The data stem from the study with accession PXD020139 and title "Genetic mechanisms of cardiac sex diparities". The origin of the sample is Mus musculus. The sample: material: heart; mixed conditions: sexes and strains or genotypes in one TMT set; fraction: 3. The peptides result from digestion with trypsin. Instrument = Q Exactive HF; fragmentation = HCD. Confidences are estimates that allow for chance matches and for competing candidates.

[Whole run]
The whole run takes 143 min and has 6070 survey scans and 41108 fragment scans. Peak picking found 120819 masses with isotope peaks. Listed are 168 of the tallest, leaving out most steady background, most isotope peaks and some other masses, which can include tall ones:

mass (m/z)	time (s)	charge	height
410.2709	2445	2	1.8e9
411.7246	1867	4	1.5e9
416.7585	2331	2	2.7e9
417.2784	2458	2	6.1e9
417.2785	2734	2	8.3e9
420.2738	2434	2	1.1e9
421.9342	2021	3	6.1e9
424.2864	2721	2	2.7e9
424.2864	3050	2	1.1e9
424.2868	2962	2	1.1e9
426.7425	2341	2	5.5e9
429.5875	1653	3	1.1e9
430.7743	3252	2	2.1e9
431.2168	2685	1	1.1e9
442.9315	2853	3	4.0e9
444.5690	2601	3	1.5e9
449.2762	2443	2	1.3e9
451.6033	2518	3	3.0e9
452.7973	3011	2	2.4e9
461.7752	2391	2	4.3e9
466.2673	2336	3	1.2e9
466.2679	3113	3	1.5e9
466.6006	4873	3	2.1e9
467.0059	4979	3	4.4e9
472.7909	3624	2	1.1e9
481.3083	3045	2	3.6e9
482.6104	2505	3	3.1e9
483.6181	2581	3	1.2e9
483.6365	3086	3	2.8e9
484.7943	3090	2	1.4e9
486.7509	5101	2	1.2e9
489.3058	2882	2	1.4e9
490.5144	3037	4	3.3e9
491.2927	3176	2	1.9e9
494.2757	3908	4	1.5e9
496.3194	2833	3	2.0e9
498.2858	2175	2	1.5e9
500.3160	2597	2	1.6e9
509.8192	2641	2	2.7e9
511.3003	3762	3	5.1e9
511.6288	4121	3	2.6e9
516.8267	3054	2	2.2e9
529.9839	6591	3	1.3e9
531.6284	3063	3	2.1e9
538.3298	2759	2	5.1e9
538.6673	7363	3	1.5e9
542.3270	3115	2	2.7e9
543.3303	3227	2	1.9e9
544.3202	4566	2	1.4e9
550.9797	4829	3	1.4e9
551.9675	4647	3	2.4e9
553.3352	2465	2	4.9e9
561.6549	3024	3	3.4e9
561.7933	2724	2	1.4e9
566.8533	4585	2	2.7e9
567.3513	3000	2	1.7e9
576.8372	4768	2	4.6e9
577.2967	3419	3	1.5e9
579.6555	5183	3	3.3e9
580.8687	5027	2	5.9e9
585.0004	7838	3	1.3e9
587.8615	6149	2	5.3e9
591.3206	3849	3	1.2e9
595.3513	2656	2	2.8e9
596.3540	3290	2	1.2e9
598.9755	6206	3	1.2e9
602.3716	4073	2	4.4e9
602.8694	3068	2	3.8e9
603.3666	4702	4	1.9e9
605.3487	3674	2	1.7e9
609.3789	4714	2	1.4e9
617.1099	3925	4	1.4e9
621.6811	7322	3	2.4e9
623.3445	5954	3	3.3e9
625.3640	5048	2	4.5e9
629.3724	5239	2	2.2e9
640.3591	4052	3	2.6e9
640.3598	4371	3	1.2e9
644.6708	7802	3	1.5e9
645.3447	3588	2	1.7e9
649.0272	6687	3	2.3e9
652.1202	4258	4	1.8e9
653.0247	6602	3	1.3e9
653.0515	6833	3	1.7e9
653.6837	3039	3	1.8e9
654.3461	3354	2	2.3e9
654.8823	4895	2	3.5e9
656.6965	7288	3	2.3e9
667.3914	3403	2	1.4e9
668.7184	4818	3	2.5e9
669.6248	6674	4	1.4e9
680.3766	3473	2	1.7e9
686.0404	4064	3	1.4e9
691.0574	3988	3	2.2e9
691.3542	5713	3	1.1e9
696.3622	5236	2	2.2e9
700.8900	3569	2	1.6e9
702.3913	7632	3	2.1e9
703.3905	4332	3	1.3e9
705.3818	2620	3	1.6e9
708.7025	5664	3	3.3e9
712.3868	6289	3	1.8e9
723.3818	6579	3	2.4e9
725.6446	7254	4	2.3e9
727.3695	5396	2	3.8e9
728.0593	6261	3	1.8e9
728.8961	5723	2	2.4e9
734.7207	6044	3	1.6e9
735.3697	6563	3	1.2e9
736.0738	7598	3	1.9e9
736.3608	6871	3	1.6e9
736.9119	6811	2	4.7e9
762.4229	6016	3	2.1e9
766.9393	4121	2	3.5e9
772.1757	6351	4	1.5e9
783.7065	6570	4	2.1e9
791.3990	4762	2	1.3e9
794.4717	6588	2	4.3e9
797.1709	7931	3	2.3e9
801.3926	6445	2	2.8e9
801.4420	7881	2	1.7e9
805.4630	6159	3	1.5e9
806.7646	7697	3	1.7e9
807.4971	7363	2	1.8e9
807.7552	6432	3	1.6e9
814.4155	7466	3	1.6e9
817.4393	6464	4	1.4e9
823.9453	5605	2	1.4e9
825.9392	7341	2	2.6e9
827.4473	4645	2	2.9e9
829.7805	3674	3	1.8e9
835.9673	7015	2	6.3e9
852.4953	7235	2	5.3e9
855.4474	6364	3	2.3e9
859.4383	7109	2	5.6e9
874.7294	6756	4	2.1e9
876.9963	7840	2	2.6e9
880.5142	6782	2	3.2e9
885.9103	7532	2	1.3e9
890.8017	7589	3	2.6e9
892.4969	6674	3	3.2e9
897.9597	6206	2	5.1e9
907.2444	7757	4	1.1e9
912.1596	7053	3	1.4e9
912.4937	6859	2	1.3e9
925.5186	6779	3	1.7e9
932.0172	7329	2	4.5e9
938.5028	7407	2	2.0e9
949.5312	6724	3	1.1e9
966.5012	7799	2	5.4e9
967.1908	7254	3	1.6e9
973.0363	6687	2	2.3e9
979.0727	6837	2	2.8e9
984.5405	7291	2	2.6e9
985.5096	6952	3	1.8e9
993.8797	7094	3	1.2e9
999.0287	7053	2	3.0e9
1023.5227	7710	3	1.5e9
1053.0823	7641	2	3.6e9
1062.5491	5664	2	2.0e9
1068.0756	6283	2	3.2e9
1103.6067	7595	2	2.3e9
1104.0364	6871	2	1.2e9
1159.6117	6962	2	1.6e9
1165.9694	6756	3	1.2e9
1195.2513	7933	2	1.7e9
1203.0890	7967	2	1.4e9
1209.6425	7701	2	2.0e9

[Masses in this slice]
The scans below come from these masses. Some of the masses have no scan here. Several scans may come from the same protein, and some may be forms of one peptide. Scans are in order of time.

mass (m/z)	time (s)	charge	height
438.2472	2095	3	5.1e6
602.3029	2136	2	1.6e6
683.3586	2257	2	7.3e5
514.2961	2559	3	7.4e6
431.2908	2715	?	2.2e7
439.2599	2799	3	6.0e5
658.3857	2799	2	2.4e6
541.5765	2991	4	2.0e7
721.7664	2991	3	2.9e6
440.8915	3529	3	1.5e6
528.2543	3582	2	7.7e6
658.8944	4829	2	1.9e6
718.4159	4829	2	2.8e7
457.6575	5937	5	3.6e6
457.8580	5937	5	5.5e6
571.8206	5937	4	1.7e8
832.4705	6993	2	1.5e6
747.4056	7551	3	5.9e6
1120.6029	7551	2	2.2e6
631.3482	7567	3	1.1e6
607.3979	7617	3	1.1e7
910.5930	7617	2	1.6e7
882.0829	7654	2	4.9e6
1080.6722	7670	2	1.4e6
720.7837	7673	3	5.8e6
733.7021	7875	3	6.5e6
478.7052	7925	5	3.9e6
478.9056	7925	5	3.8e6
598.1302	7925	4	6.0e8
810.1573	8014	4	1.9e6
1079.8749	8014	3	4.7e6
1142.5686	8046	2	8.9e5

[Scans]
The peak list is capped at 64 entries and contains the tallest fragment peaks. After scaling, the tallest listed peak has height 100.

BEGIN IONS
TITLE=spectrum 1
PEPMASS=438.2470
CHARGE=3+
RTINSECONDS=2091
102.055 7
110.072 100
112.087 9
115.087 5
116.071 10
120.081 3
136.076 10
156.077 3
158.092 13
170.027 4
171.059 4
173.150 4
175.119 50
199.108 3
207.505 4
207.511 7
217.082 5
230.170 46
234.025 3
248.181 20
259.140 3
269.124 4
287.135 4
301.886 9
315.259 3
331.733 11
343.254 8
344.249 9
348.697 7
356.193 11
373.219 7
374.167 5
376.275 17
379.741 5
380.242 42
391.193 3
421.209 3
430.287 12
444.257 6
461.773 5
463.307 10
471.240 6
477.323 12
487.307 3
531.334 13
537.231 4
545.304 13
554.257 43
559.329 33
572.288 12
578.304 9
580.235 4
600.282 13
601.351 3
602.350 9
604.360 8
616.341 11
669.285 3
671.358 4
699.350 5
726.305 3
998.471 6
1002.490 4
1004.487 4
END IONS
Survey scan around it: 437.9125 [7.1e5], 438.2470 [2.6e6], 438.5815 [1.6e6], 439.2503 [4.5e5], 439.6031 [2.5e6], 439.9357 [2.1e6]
Match: [TMT6plex]-K[TMT6plex]GN[Deamidated]YSER (99%)
Protein: Histone H2A type 1-B (H2ac4, C0HKE1) (or a close relative)
Peak labels: 175.12 = y1; 230.17 = tag ion; 554.26 = y4; 380.24 = b3 2+; 158.09 = y1-NH3; 136.08 = imm. Y; 112.09 = imm. R-NH3; 102.06 = imm. E; 461.77 = b4 2+; 374.17 = y3-NH3; 537.23 = y4-NH3; 287.14 = y2-NH3; 726.31 = y6; 669.29 = y5; 391.19 = y3

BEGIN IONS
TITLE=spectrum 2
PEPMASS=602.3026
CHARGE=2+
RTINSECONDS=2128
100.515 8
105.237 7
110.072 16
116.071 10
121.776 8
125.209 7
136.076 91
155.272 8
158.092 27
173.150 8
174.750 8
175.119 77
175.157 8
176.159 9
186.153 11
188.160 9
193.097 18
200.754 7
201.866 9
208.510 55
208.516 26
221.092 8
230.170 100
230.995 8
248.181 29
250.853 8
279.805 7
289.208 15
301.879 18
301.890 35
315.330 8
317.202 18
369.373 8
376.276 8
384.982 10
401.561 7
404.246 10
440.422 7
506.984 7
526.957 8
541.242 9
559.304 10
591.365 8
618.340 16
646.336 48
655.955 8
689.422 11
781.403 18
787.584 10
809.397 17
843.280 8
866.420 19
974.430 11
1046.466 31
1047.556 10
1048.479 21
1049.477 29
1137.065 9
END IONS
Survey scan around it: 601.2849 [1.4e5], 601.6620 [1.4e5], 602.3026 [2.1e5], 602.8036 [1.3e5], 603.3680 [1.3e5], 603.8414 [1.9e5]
Match: [TMT6plex]-SQGGSYGYR (80%); else something unlisted (20%)
Protein: Cold-inducible RNA-binding protein (Cirbp, P60824), if the peptide is right
Peak labels: 230.17 = tag ion; 136.08 = imm. Y; 175.12 = y1; 646.34 = b5; 158.09 = y1-NH3; 866.42 = b7; 317.20 = b1; 781.40 = a6; 809.40 = b6; 618.34 = a5; 289.21 = a1; 559.30 = b4; 541.24 = y4-NH3

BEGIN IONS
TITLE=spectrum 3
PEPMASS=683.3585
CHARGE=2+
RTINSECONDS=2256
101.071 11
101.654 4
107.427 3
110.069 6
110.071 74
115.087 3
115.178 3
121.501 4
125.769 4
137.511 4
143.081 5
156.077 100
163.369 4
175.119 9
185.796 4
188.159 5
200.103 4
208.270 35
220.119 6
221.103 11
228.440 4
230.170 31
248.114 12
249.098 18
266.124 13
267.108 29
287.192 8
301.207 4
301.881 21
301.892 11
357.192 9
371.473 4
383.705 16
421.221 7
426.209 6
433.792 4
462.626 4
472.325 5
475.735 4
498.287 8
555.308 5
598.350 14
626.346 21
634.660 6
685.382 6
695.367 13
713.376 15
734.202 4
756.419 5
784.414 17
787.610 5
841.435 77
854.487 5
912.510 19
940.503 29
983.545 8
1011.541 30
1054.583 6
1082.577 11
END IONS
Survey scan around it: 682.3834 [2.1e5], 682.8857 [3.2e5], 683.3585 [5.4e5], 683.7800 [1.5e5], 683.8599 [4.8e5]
Match: [TMT6plex]-GPNGASAGVAAQH (99%)
Protein: Pyruvate dehydrogenase E1 component subunit beta, mitochondrial (Pdhb, Q9D051)
Peak labels: 156.08 = y1; 841.44 = b8; 110.07 = imm. H; 230.17 = tag ion; 1011.54 = b10; 267.11 = y2-NH3; 940.50 = b9; 626.35 = b5; 912.51 = a9; 784.41 = b7; 713.38 = b6; 598.35 = a5; 695.37 = b6-H2O; 266.12 = y2-H2O; 1082.58 = b11; 101.07 = imm. Q; 498.29 = b3; 287.19 = b1; 983.55 = a10; 685.38 = a6; 1054.58 = a11; 426.21 = y4; 555.31 = b4; 143.08 = int(AA); 756.42 = a7; 200.10 = int(AQ); 115.09 = int(AA-CO)

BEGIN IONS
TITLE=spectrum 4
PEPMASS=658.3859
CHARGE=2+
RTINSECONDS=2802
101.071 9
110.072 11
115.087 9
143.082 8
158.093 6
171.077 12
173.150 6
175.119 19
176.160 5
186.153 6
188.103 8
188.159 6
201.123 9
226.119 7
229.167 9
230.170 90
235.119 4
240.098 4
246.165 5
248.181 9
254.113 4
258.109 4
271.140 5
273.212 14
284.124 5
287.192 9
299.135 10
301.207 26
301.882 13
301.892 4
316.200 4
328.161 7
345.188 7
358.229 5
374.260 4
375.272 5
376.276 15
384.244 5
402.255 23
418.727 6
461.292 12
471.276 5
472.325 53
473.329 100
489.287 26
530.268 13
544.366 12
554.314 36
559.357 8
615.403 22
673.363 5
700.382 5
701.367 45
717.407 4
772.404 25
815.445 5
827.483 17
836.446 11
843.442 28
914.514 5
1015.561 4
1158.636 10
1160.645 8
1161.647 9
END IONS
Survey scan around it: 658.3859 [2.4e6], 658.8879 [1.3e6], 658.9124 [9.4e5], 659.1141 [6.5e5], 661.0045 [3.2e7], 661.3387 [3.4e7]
Match: [TMT6plex]-ATSPDAAPK[TMT6plex] (99%)
Protein: E3 ubiquitin/ISG15 ligase TRIM25 (Trim25, Q61510)
Peak labels: 473.33 = y2; 230.17 = tag ion; 701.37 = b5; 843.44 = b7; 301.21 = b1; 489.29 = b3; 772.40 = b6; 402.26 = b2; 615.40 = y4; 827.48 = y6; 376.28 = y1; 273.21 = a1; 461.29 = a3; 544.37 = y3; 115.09 = int(AA-CO); 143.08 = int(AA); 815.45 = a7; 914.51 = y7; 284.12 = int(PDA); 471.28 = b3-H2O; 384.24 = b2-H2O; 1015.56 = y8; 374.26 = a2; 258.11 = int(DAA)

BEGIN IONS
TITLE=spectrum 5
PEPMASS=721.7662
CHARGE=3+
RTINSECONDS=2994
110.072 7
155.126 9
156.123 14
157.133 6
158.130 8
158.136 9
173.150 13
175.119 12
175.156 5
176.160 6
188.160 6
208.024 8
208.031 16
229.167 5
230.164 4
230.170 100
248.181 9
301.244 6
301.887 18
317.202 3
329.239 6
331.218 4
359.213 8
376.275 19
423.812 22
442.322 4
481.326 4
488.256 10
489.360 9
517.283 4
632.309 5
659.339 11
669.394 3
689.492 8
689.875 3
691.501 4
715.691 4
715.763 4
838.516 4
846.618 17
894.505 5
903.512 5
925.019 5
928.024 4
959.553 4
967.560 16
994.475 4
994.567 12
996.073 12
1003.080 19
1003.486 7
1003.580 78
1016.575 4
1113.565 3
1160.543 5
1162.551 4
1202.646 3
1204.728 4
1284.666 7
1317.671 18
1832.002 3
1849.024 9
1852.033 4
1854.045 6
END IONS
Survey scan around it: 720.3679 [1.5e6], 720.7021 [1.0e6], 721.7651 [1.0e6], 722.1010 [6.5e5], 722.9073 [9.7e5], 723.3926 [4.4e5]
Match: [TMT6plex]-EENK[TMT6plex]GGEDK[TMT6plex]LK[TMT6plex] (99%)
Protein: 14-3-3 protein epsilon (Ywhae, P62259)
Peak labels: 230.17 = tag ion; 423.81 = y3 2+; 376.28 = y1; 1317.67 = b8; 846.62 = y3; 659.34 = b8 2+; 488.26 = b2; 489.36 = y2; 359.21 = b1; 894.51 = b10 2+; 838.52 = y9 2+; 715.76 = p-H2O 3+; 1016.58 = b5; 331.22 = a1; 1204.73 = y7; 959.55 = b4; 481.33 = y4 2+; 1202.65 = b7

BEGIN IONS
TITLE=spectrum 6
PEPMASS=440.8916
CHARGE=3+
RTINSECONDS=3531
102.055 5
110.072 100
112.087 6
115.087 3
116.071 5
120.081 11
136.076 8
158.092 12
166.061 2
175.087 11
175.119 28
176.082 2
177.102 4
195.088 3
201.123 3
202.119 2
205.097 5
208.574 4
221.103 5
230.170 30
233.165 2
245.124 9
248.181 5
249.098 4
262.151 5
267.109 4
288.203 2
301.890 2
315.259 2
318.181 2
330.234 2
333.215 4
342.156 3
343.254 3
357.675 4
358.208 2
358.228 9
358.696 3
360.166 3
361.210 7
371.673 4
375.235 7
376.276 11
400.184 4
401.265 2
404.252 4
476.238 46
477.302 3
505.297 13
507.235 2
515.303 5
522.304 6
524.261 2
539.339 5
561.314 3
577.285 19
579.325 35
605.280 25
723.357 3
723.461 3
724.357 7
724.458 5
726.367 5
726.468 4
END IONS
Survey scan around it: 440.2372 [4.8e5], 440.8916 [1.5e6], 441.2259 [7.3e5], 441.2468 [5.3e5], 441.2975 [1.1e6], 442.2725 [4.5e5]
Match: [TMT6plex]-MDEHGFISR (99%)
Protein: Heat shock protein beta-3 (Hspb3, Q9QZ57)
Peak labels: 110.07 = imm. H; 476.24 = b2; 579.33 = y5; 230.17 = tag ion; 175.12 = y1; 605.28 = b3; 577.29 = a3; 158.09 = y1-NH3; 120.08 = imm. F; 245.12 = y2-NH3; 375.24 = y3; 361.21 = b1; 522.30 = y4; 112.09 = imm. R-NH3; 102.06 = imm. E; 205.10 = int(GF); 262.15 = y2; 177.10 = int(GF-CO); 371.67 = b4 2+; 333.22 = a1; 267.11 = int(EH); 249.10 = int(EH-H2O); 400.18 = b5 2+; 358.70 = y6 2+; 195.09 = int(HG); 201.12 = int(IS); 342.16 = int(HGF); 561.31 = y5-H2O; 358.21 = y3-NH3; 318.18 = int(GFI)

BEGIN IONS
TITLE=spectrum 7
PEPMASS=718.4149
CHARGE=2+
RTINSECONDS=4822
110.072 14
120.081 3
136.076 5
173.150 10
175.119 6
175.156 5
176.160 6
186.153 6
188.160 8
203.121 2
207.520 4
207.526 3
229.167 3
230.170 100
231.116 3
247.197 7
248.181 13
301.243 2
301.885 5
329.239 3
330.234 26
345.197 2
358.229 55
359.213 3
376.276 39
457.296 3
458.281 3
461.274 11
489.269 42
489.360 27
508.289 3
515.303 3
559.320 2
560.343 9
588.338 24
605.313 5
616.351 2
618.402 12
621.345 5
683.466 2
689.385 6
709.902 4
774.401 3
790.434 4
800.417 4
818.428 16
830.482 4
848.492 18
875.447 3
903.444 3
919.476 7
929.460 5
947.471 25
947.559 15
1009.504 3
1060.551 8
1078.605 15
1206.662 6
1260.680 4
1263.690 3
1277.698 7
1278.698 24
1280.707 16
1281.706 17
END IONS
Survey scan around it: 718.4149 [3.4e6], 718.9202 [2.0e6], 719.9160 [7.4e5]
Match: [TMT6plex]-QMVETELK[TMT6plex] (95%)
Protein: 14-3-3 protein epsilon (Ywhae, P62259)
Peak labels: 230.17 = tag ion; 358.23 = b1; 489.27 = b2; 376.28 = y1; 489.36 = y2; 330.23 = a1; 947.47 = b6; 588.34 = b3; 848.49 = y5; 818.43 = b5; 947.56 = y6; 1078.61 = y7; 618.40 = y3; 461.27 = a2; 560.34 = a3; 1060.55 = b7; 919.48 = a6; 929.46 = b6-H2O; 830.48 = y5-H2O; 709.90 = p-NH3 2+; 800.42 = b5-H2O; 790.43 = a5; 231.12 = int(MV); 203.12 = int(MV-CO)

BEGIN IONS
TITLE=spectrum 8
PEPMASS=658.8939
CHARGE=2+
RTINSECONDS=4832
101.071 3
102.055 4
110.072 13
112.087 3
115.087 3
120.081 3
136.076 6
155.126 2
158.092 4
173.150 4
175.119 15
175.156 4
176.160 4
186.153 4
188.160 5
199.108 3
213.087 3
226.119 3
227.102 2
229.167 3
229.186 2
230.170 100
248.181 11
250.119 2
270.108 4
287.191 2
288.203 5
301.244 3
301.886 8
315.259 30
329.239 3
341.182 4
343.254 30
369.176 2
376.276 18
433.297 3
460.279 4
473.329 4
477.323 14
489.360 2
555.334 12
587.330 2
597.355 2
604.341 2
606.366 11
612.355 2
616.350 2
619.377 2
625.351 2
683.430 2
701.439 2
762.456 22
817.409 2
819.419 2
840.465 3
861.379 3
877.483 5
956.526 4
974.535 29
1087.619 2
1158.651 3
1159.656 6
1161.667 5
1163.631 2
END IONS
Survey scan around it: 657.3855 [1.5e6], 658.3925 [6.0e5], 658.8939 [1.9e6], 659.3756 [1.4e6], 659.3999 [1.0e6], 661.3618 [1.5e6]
Match: [TMT6plex]-LPDGVETK[TMT6plex] (99%)
Protein: Heat shock protein beta-3 (Hspb3, Q9QZ57)
Peak labels: 230.17 = tag ion; 343.25 = b1; 315.26 = a1; 974.54 = y7; 762.46 = y5; 376.28 = y1; 477.32 = y2; 555.33 = b3; 606.37 = y3; 877.48 = y6; 270.11 = int(PDG); 102.06 = imm. E; 956.53 = y7-H2O; 840.47 = b6; 369.18 = int(PDGV); 612.36 = b4

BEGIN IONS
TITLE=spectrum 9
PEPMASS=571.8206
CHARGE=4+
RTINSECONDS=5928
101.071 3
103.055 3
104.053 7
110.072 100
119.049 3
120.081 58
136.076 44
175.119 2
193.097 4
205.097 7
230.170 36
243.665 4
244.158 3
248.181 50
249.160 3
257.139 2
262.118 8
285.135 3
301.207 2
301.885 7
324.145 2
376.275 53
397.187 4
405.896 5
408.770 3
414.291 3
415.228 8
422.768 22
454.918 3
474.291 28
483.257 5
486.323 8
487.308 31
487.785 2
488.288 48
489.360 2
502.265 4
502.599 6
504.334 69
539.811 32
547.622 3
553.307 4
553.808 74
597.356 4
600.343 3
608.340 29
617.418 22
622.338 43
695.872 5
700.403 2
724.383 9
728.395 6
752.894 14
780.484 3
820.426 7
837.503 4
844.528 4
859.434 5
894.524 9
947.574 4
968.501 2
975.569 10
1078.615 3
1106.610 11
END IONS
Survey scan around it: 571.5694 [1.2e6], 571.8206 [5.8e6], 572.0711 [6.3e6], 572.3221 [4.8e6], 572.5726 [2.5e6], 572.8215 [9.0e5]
Against scan 7, this peptide measures about 848.44 Da heavier. Recurring here: scan 7's y1, y2 and y6.
Match: [TMT6plex]-MIREYRQMVETELK[TMT6plex] (90%)
Protein: 14-3-3 protein epsilon (Ywhae, P62259)
Peak labels: 376.28 = y1; 136.08 = imm. Y; 230.17 = tag ion; 539.81 = b6 2+; 474.29 = b2; 104.05 = imm. M; 947.57 = y6; 1078.62 = b6; 101.07 = imm. Q; 454.92 = y9 3+; 489.36 = y2

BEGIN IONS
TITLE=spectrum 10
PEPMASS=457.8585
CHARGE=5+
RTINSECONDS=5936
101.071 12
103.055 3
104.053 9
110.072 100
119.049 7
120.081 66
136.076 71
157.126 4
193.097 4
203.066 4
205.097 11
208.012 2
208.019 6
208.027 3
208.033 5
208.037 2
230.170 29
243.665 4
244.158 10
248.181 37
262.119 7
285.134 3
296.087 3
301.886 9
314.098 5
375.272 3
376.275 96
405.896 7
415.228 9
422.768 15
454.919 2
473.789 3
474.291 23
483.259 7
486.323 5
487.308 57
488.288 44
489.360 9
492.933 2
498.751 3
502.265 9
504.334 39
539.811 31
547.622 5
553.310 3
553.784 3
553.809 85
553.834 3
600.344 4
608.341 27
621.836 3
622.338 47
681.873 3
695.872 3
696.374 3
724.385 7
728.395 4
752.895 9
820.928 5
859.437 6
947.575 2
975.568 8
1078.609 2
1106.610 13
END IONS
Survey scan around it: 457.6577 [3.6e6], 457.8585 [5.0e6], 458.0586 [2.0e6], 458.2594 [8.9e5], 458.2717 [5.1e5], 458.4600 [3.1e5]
Match: [TMT6plex]-MIREYRQMVETELK[TMT6plex] via the M+1 peak (25%); else something unlisted (75%)
Protein: 14-3-3 protein epsilon (Ywhae, P62259), if the peptide is right
Peak labels: 376.28 = y1; 136.08 = imm. Y; 539.81 = b6 2+; 230.17 = tag ion; 474.29 = b2; 101.07 = imm. Q; 104.05 = imm. M; 489.36 = y2; 681.87 = y9 2+; 454.92 = y9 3+; 1078.61 = b6; 947.58 = y6

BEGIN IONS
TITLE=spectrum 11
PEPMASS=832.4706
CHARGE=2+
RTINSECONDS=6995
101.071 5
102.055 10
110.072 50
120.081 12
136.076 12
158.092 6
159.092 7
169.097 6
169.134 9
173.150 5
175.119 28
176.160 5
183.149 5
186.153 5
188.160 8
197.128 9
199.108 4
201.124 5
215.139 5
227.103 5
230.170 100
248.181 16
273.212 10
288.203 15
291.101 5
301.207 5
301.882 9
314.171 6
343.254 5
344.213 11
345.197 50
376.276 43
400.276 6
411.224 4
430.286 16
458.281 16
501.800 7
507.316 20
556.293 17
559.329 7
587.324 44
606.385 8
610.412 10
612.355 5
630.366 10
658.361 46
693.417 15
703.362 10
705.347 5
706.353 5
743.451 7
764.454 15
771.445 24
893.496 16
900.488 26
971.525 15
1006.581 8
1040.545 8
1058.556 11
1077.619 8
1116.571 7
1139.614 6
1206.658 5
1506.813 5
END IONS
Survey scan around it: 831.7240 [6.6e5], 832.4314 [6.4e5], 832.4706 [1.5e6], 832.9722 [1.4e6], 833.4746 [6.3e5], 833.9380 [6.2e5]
Match: [TMT6plex]-DIEAIEASVMK[TMT6plex] (99%)
Protein: Pyruvate dehydrogenase E1 component subunit beta, mitochondrial (Pdhb, Q9D051)
Peak labels: 230.17 = tag ion; 345.20 = b1; 658.36 = b4; 587.32 = b3; 376.28 = y1; 900.49 = b6; 771.45 = b5; 507.32 = y2; 430.29 = a2; 893.50 = y6; 458.28 = b2; 764.45 = y5; 971.53 = b7; 693.42 = y4; 1058.56 = b8; 630.37 = a4; 102.06 = imm. E; 606.39 = y3; 1040.55 = b8-H2O; 1006.58 = y7; 1077.62 = y8; 559.33 = a3; 743.45 = a5; 314.17 = int(IEA); 1139.61 = b9-H2O; 1206.66 = y9

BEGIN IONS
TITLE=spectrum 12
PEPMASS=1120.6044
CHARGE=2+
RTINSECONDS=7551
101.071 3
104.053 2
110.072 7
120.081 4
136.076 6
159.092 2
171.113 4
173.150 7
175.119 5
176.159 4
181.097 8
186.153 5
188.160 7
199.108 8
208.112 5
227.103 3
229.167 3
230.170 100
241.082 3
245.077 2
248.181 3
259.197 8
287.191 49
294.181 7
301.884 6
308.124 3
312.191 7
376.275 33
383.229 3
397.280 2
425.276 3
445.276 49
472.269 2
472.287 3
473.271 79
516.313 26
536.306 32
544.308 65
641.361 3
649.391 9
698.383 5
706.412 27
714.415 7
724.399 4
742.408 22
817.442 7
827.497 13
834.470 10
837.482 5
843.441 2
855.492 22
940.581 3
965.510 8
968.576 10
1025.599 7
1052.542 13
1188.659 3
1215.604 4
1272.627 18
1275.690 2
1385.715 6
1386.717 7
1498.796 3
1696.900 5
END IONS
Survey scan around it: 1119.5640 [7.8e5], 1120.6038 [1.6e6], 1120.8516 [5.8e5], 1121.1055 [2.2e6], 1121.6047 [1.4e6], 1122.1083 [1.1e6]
Match: [TMT6plex]-GWAPTLIGYSMQGLC[Carbamidomethyl]K[TMT6plex] (99%)
Protein: Solute carrier family 25 member 3 (Slc25a3, Q8VEM8)
Peak labels: 230.17 = tag ion; 473.27 = b2; 544.31 = b3; 445.28 = a2; 287.19 = b1; 376.28 = y1; 536.31 = y2; 706.41 = y4; 516.31 = a3; 742.41 = b5; 855.49 = b6; 1272.63 = y9; 827.50 = a6; 1052.54 = y7; 968.58 = b7; 834.47 = y5; 649.39 = y3; 965.51 = y6; 181.10 = int(PT-H2O); 199.11 = int(PT); 259.20 = a1; 1025.60 = b8; 312.19 = int(PTL); 1386.72 = y10 isotope; 714.42 = a5; 817.44 = y5-NH3; 294.18 = int(PTL-H2O); 136.08 = imm. Y; 1385.72 = y10; 1696.90 = y13; 837.48 = b6-H2O; 1215.60 = y8; 171.11 = int(IG); 724.40 = b5-H2O; 641.36 = b4; 1188.66 = b9; 425.28 = int(PTLI); 308.12 = int(GYS); 1498.80 = y11; 383.23 = int(APTL); 101.07 = imm. Q; 940.58 = a7; 159.09 = imm. W; 104.05 = imm. M; 1275.69 = b10

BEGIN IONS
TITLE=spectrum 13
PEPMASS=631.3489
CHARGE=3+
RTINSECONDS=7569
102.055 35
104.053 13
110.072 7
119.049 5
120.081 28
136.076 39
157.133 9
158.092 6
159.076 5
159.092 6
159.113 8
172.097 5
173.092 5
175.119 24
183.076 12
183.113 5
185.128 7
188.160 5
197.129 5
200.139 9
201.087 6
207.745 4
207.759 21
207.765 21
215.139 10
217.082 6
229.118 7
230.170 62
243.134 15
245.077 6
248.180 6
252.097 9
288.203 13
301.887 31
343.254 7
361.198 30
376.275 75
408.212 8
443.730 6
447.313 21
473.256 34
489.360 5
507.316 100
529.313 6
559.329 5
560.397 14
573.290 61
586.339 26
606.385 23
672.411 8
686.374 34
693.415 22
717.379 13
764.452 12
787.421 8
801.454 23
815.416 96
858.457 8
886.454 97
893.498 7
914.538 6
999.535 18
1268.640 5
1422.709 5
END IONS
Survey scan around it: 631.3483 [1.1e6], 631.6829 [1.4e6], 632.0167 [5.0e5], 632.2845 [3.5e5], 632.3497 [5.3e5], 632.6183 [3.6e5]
Against scan 11, this peptide measures about 228.10 Da heavier. Recurring here: scan 11's y1, y2, y3, y4, y5 and y6. Shifted by that mass: scan 11's b1 to 573.29 (b3 here), b2 to 686.37 (b4 here), b3 to 815.42 (b5 here), b4 to 886.45 (b6 here), b5 to 999.54 (b7 here).
Match: [TMT6plex]-PMDIEAIEASVMK[TMT6plex] (99%)
Protein: Pyruvate dehydrogenase E1 component subunit beta, mitochondrial (Pdhb, Q9D051)
Peak labels: 507.32 = y2; 886.45 = b6; 815.42 = b5; 376.28 = y1; 230.17 = tag ion; 573.29 = b3; 102.06 = imm. E; 686.37 = b4; 606.39 = y3; 693.42 = y4; 999.54 = b7; 243.13 = int(IE); 104.05 = imm. M; 183.08 = int(EA-H2O); 764.45 = y5; 215.14 = int(IE-CO); 157.13 = int(AI-CO); 787.42 = a5; 858.46 = a6; 229.12 = int(DI); 893.50 = y6; 185.13 = int(AI); 201.09 = int(EA); 159.08 = int(AS); 1268.64 = b10-H2O; 173.09 = int(EA-CO)

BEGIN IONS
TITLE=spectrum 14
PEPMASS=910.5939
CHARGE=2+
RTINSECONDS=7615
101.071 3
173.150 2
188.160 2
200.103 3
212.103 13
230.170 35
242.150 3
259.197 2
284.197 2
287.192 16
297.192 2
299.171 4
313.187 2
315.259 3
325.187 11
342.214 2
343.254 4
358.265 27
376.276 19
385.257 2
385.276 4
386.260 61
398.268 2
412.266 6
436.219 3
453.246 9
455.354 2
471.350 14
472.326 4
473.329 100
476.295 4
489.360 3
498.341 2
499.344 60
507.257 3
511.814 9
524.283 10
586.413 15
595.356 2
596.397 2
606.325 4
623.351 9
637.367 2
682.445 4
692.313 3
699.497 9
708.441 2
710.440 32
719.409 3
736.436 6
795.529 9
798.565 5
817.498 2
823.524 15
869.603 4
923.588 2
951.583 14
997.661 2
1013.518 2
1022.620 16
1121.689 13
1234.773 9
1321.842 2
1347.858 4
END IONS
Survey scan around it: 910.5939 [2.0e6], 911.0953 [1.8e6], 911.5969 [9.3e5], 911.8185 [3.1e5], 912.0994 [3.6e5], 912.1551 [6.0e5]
Match: [TMT6plex]-GVLPNIQAVLLPK[TMT6plex] (99%)
Protein: Histone H2A type 1-B (H2ac4, C0HKE1) (or a close relative)
Peak labels: 473.33 = y2; 386.26 = b2; 499.34 = b3; 230.17 = tag ion; 710.44 = b5; 358.27 = a2; 376.28 = y1; 1022.62 = b8; 287.19 = b1; 586.41 = y3; 823.52 = b6; 471.35 = a3; 951.58 = b7; 1121.69 = b9; 212.10 = int(PN); 325.19 = int(LPN); 524.28 = int(PNIQA); 699.50 = y4; 453.25 = int(PNIQ); 623.35 = int(PNIQAV); 1234.77 = b10; 795.53 = a6; 798.57 = y5; 299.17 = int(QAV); 869.60 = y6; 682.45 = a5; 1347.86 = b11; 200.10 = int(QA); 101.07 = imm. Q; 242.15 = int(IQ); 1321.84 = y10; 313.19 = int(IQA); 596.40 = b4; 997.66 = y7; 284.20 = int(AVL); 259.20 = a1; 923.59 = a7

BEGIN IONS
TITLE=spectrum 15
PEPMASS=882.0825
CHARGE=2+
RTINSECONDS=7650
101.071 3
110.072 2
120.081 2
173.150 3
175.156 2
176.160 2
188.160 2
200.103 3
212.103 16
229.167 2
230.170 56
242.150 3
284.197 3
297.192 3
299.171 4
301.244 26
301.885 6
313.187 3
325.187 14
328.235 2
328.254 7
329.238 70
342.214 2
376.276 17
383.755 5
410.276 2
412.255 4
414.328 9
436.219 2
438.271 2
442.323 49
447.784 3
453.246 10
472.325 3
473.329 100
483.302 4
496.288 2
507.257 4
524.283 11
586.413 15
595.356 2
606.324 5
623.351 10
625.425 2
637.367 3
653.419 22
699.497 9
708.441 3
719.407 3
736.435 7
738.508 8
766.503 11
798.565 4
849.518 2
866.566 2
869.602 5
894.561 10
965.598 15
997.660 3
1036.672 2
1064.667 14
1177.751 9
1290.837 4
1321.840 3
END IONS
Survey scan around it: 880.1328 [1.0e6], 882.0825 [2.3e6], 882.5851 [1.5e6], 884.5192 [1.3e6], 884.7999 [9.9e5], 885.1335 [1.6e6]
Relative to scan 14, the neutral mass is about 57.02 Da lighter. The peaks in common include that scan's y1, y2, y3, y4, y5, y6, y7 and y10. Moved by the same mass: that scan's b2 to 329.24 (b1 here), b3 to 442.32 (b2 here), b5 to 653.42 (b4 here), b6 to 766.50 (b5 here), b7 to 894.56 (b6 here).
Match: [TMT6plex]-VLPNIQAVLLPK[TMT6plex] (99%)
Protein: Histone H2A type 1-B (H2ac4, C0HKE1) (or a close relative)
Peak labels: 473.33 = y2; 329.24 = b1; 230.17 = tag ion; 442.32 = b2; 301.24 = a1; 653.42 = b4; 376.28 = y1; 212.10 = int(PN); 965.60 = b7; 586.41 = y3; 325.19 = int(LPN); 1064.67 = b8; 766.50 = b5; 524.28 = int(PNIQA); 894.56 = b6; 623.35 = int(PNIQAV); 453.25 = int(PNIQ); 699.50 = y4; 414.33 = a2; 1177.75 = b9; 738.51 = a5; 869.60 = y6; 798.57 = y5; 299.17 = int(QAV); 1290.84 = b10; 412.26 = int(IQAV); 101.07 = imm. Q; 997.66 = y7; 1321.84 = y10; 242.15 = int(IQ); 200.10 = int(QA); 284.20 = int(AVL); 313.19 = int(IQA); 438.27 = int(LPNI); 625.43 = a4; 1036.67 = a8; 866.57 = a6

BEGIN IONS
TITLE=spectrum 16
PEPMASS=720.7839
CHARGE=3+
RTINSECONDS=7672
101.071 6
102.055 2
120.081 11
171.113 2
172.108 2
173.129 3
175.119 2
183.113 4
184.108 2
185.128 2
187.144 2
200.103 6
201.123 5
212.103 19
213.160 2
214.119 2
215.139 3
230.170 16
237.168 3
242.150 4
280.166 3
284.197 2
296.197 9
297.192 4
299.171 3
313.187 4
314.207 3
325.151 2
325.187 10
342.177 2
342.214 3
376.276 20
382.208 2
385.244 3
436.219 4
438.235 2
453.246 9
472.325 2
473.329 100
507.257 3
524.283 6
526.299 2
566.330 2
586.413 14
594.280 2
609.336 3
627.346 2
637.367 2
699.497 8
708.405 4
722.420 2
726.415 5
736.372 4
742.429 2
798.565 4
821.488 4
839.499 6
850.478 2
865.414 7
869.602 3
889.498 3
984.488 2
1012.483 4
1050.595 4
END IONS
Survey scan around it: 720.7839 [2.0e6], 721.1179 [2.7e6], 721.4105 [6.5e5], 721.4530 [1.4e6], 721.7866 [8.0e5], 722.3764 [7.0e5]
Against scan 14, this peptide measures about 340.16 Da heavier. The peaks in common include that scan's y1, y2, y3, y4, y5 and y6. Shifted by that mass: scan 14's b1 to 627.35 (b7 here), b2 to 726.42 (b8 here), b3 to 839.50 (b9 here), b5 to 1050.60 (b11 here).
Match: VTIAQGGVLPNIQAVLLPK[TMT6plex] (99%)
Protein: Histone H2A type 1-B (H2ac4, C0HKE1) (or a close relative)
Peak labels: 473.33 = y2; 376.28 = y1; 212.10 = int(PN); 230.17 = tag ion; 586.41 = y3; 325.19 = int(LPN); 296.20 = b3-H2O; 453.25 = int(PNIQ); 699.50 = y4; 101.07 = imm. Q; 839.50 = b9; 524.28 = int(PNIQA); 200.10 = int(AQ); 726.42 = b8; 201.12 = b2; 183.11 = b2-H2O; 1050.60 = b11; 798.57 = y5; 313.19 = int(IAQ); 821.49 = b9-H2O; 708.41 = b8-H2O; 242.15 = int(IQ); 299.17 = int(QAV); 609.34 = b7-H2O; 237.17 = y2 2+; 385.24 = b4; 173.13 = a2; 314.21 = b3; 869.60 = y6; 215.14 = int(TI); 627.35 = b7; 214.12 = int(GGV); 342.18 = int(QGGV); 171.11 = int(AV); 187.14 = int(TI-CO); 184.11 = int(PN-CO); 213.16 = int(VL); 284.20 = int(AVL); 172.11 = int(AQ-CO); 185.13 = int(IA)

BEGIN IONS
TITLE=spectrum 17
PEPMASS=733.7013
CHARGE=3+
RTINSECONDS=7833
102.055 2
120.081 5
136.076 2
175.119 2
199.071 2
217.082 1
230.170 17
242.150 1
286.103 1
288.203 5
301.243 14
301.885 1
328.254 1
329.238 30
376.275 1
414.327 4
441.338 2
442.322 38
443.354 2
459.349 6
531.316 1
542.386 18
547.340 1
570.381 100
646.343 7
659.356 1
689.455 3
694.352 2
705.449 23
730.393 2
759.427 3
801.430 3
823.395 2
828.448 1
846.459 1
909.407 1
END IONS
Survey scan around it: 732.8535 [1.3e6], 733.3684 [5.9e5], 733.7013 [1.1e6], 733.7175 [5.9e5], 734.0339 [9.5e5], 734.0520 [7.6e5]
Match: no reliable match

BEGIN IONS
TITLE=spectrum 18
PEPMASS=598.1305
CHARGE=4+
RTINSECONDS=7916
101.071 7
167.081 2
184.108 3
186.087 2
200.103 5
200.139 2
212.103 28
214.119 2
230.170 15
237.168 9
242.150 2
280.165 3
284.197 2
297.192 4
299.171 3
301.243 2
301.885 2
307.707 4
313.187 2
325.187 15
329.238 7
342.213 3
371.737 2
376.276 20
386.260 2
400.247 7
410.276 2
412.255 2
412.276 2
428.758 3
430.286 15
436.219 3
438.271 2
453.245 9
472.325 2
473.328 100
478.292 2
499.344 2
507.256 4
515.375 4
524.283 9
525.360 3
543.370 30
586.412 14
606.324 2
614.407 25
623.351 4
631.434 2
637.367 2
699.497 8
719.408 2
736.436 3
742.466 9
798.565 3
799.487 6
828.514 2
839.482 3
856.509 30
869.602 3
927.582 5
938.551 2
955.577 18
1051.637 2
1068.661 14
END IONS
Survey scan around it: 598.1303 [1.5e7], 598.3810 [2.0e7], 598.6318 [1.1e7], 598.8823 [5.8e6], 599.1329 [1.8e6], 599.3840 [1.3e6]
Against scan 16, this peptide measures about 229.16 Da heavier. Recurring here: scan 16's y1, y2, y2 2+, y3, y4, y5 and y6. Moved by the same mass: scan 16's b2 to 430.29, b3 to 543.37, b4 to 614.41, b7 to 856.51, b8 to 955.58.
Match: [TMT6plex]-VTIAQGGVLPNIQAVLLPK[TMT6plex] (99%)
Protein: Histone H2A type 1-B (H2ac4, C0HKE1) (or a close relative)
Peak labels: 473.33 = y2; 543.37 = b3; 856.51 = b7; 212.10 = int(PN); 614.41 = b4; 376.28 = y1; 955.58 = b8; 430.29 = b2; 325.19 = int(LPN); 230.17 = tag ion; 1068.66 = b9; 586.41 = y3; 237.17 = y2 2+; 453.25 = int(PNIQ); 742.47 = b5; 524.28 = int(PNIQA); 699.50 = y4; 101.07 = imm. Q; 329.24 = b1; 799.49 = b6; 200.10 = int(AQ); 927.58 = a8; 515.38 = a3; 623.35 = int(PNIQAV); 525.36 = b3-H2O; 184.11 = int(PN-CO); 299.17 = int(QAV); 839.48 = b7-NH3; 869.60 = y6; 798.57 = y5; 313.19 = int(IAQ); 938.55 = b8-NH3; 214.12 = int(GGV); 412.28 = b2-H2O; 301.24 = a1; 242.15 = int(IQ); 438.27 = int(LPNI); 186.09 = int(QG); 284.20 = int(AVL); 828.51 = a7; 412.26 = int(IQAV); 1051.64 = b9-NH3

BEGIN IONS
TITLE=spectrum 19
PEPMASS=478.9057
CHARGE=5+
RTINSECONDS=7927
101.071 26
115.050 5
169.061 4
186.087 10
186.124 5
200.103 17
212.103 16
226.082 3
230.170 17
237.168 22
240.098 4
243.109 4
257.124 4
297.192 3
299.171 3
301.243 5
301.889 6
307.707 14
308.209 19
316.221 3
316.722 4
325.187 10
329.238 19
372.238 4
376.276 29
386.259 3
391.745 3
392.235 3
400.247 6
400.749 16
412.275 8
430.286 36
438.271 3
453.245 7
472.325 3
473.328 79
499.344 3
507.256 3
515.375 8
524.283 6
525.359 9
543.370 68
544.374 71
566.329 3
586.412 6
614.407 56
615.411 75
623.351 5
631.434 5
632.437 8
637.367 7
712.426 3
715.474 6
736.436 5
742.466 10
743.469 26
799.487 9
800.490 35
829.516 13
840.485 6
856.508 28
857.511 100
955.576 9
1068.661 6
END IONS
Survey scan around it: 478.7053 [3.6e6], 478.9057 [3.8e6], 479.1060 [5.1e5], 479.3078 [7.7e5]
Match: [TMT6plex]-VTIAQGGVLPNIQAVLLPK[TMT6plex] via the M+1 peak (98%)
Protein: Histone H2A type 1-B (H2ac4, C0HKE1) (or a close relative)
Peak labels: 857.51 = b7 isotope; 473.33 = y2; 615.41 = b4 isotope; 544.37 = b3 isotope; 543.37 = b3; 614.41 = b4; 430.29 = b2; 800.49 = b6 isotope; 376.28 = y1; 856.51 = b7; 743.47 = b5 isotope; 101.07 = imm. Q; 237.17 = y2 2+; 329.24 = b1; 230.17 = tag ion; 200.10 = int(AQ); 212.10 = int(PN); 742.47 = b5; 325.19 = int(LPN); 186.09 = int(QG); 955.58 = b8; 799.49 = b6; 525.36 = b3-H2O; 515.38 = a3; 412.28 = b2-H2O; 453.25 = int(PNIQ); 1068.66 = b9; 524.28 = int(PNIQA); 586.41 = y3; 623.35 = int(PNIQAV); 301.24 = a1; 115.05 = int(GG); 243.11 = int(QGG); 257.12 = int(AQG); 299.17 = int(QAV); 438.27 = int(LPNI)

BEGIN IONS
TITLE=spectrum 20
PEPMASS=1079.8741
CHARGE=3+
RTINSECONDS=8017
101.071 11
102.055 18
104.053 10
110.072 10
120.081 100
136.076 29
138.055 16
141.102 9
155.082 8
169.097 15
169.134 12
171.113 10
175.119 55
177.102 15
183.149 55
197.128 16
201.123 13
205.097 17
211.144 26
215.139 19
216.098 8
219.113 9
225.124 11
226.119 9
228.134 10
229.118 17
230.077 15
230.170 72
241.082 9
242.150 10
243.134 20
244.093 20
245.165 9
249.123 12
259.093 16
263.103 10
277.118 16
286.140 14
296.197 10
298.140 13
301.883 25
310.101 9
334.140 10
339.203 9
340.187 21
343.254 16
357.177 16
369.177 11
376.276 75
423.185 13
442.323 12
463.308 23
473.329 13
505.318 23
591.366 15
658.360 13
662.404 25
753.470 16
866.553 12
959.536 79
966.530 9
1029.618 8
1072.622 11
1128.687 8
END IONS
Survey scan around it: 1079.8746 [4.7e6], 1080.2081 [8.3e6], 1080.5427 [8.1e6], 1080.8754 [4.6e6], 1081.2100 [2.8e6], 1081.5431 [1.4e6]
Match: DNNPVVMLENELMYGVAFELPAEAQSK[TMT6plex] (90%)
Protein: Pyruvate dehydrogenase E1 component subunit beta, mitochondrial (Pdhb, Q9D051)
Peak labels: 120.08 = imm. F; 959.54 = y7; 376.28 = y1; 230.17 = tag ion; 136.08 = imm. Y; 662.40 = y4; 463.31 = y2; 340.19 = int(ELP); 102.06 = imm. E; 357.18 = int(LEN); 591.37 = y3; 230.08 = b2; 298.14 = int(PAE); 101.07 = imm. Q; 369.18 = int(PAEA); 1072.62 = y8; 228.13 = int(GVA); 296.20 = int(PVV); 104.05 = imm. M

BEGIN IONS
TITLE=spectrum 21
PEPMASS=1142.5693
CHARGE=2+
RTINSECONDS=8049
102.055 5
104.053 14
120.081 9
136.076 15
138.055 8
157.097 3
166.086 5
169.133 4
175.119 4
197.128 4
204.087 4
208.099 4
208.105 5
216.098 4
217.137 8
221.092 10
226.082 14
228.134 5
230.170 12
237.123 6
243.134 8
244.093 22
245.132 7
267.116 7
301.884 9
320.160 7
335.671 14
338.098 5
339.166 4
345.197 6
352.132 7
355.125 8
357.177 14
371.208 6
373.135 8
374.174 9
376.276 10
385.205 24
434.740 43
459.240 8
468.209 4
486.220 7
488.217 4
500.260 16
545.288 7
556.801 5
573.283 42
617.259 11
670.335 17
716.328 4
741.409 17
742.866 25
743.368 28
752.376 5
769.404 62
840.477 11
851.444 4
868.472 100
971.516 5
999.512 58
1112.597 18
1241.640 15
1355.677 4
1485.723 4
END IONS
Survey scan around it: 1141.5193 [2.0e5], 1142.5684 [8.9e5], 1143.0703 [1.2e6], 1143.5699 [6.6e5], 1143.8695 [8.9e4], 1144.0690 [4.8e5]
Match: [TMT6plex]-DNNPVVMLENELMYGVAF (99%)
Protein: Pyruvate dehydrogenase E1 component subunit beta, mitochondrial (Pdhb, Q9D051)
Peak labels: 868.47 = b6; 769.40 = b5; 999.51 = b7; 573.28 = b3; 244.09 = int(EN); 1112.60 = b8; 741.41 = a5; 670.34 = b4; 136.08 = imm. Y; 1241.64 = b9; 104.05 = imm. M; 226.08 = int(EN-H2O); 357.18 = int(LEN); 230.17 = tag ion; 840.48 = a6; 221.09 = int(YG); 120.08 = imm. F; 374.17 = int(MLE); 373.14 = int(ENE); 243.13 = int(LE); 459.24 = b2; 217.14 = int(ML-CO); 355.13 = int(ENE-H2O); 320.16 = int(YGV); 486.22 = int(LENE); 245.13 = int(ML); 545.29 = a3; 352.13 = int(MYG); 237.12 = y2; 345.20 = b1; 971.52 = a7; 228.13 = int(GVA); 102.06 = imm. E; 752.38 = b5-NH3; 166.09 = y1; 1355.68 = b10; 851.44 = b6-NH3; 169.13 = int(PV-CO); 216.10 = int(EN-CO); 339.17 = int(LEN-H2O); 488.22 = int(MLEN); 197.13 = int(PV); 157.10 = int(GV)

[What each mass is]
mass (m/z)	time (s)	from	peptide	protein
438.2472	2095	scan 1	[TMT6plex]-K[TMT6plex]GN[Deamidated]YSER	H2ac4 (or a close relative)
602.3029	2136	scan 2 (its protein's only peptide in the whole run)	[TMT6plex]-SQGGSYGYR (uncertain)	Cirbp, if the peptide is right (rests on one peptide)
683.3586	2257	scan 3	[TMT6plex]-GPNGASAGVAAQH	Pdhb
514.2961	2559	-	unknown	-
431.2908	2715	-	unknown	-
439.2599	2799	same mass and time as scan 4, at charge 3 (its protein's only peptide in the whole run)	[TMT6plex]-ATSPDAAPK[TMT6plex]	Trim25 (rests on one peptide)
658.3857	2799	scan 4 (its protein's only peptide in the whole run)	[TMT6plex]-ATSPDAAPK[TMT6plex]	Trim25 (rests on one peptide)
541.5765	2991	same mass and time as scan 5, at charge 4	[TMT6plex]-EENK[TMT6plex]GGEDK[TMT6plex]LK[TMT6plex]	Ywhae
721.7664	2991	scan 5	[TMT6plex]-EENK[TMT6plex]GGEDK[TMT6plex]LK[TMT6plex]	Ywhae
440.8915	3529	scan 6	[TMT6plex]-MDEHGFISR	Hspb3
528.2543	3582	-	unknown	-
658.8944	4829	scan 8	[TMT6plex]-LPDGVETK[TMT6plex]	Hspb3
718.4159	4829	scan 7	[TMT6plex]-QMVETELK[TMT6plex]	Ywhae
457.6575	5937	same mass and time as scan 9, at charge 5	[TMT6plex]-MIREYRQMVETELK[TMT6plex]	Ywhae
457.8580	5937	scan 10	[TMT6plex]-MIREYRQMVETELK[TMT6plex] via the M+1 peak (only a guess)	Ywhae, if the peptide is right
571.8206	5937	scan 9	[TMT6plex]-MIREYRQMVETELK[TMT6plex]	Ywhae
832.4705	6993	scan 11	[TMT6plex]-DIEAIEASVMK[TMT6plex]	Pdhb
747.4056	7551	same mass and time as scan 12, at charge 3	[TMT6plex]-GWAPTLIGYSMQGLC[Carbamidomethyl]K[TMT6plex]	Slc25a3
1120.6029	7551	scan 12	[TMT6plex]-GWAPTLIGYSMQGLC[Carbamidomethyl]K[TMT6plex]	Slc25a3
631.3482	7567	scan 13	[TMT6plex]-PMDIEAIEASVMK[TMT6plex]	Pdhb
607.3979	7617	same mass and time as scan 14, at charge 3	[TMT6plex]-GVLPNIQAVLLPK[TMT6plex]	H2ac4 (or a close relative)
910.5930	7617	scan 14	[TMT6plex]-GVLPNIQAVLLPK[TMT6plex]	H2ac4 (or a close relative)
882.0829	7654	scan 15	[TMT6plex]-VLPNIQAVLLPK[TMT6plex]	H2ac4 (or a close relative)
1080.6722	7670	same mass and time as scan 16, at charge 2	VTIAQGGVLPNIQAVLLPK[TMT6plex]	H2ac4 (or a close relative)
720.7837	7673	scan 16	VTIAQGGVLPNIQAVLLPK[TMT6plex]	H2ac4 (or a close relative)
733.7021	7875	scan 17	unknown	-
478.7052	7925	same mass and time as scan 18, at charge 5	[TMT6plex]-VTIAQGGVLPNIQAVLLPK[TMT6plex]	H2ac4 (or a close relative)
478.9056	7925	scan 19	[TMT6plex]-VTIAQGGVLPNIQAVLLPK[TMT6plex] via the M+1 peak	H2ac4 (or a close relative)
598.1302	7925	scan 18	[TMT6plex]-VTIAQGGVLPNIQAVLLPK[TMT6plex]	H2ac4 (or a close relative)
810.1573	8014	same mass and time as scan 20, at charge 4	DNNPVVMLENELMYGVAFELPAEAQSK[TMT6plex]	Pdhb
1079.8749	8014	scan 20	DNNPVVMLENELMYGVAFELPAEAQSK[TMT6plex]	Pdhb
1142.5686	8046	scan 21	[TMT6plex]-DNNPVVMLENELMYGVAF	Pdhb

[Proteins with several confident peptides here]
- Scans 1, 14, 15, 16, 18 and 19: 4 peptides of Histone H2A type 1-B (H2ac4, C0HKE1). These scans cover residues 37-43 and 101-119 of its 130 residues. Each could also come from a close relative.
- Scans 3, 11, 13, 20 and 21: 5 peptides of Pyruvate dehydrogenase E1 component subunit beta, mitochondrial (Pdhb, Q9D051). These scans cover residues 146-158, 193-219 and 273-285 of its 359 residues.
- Scans 5, 7 and 9: 3 peptides of 14-3-3 protein epsilon (Ywhae, P62259). These scans cover residues 70-94 of its 255 residues. Scan 10 may belong here too.
- Scans 6 and 8: 2 peptides of Heat shock protein beta-3 (Hspb3, Q9QZ57). These scans cover residues 108-116 and 124-131 of its 154 residues.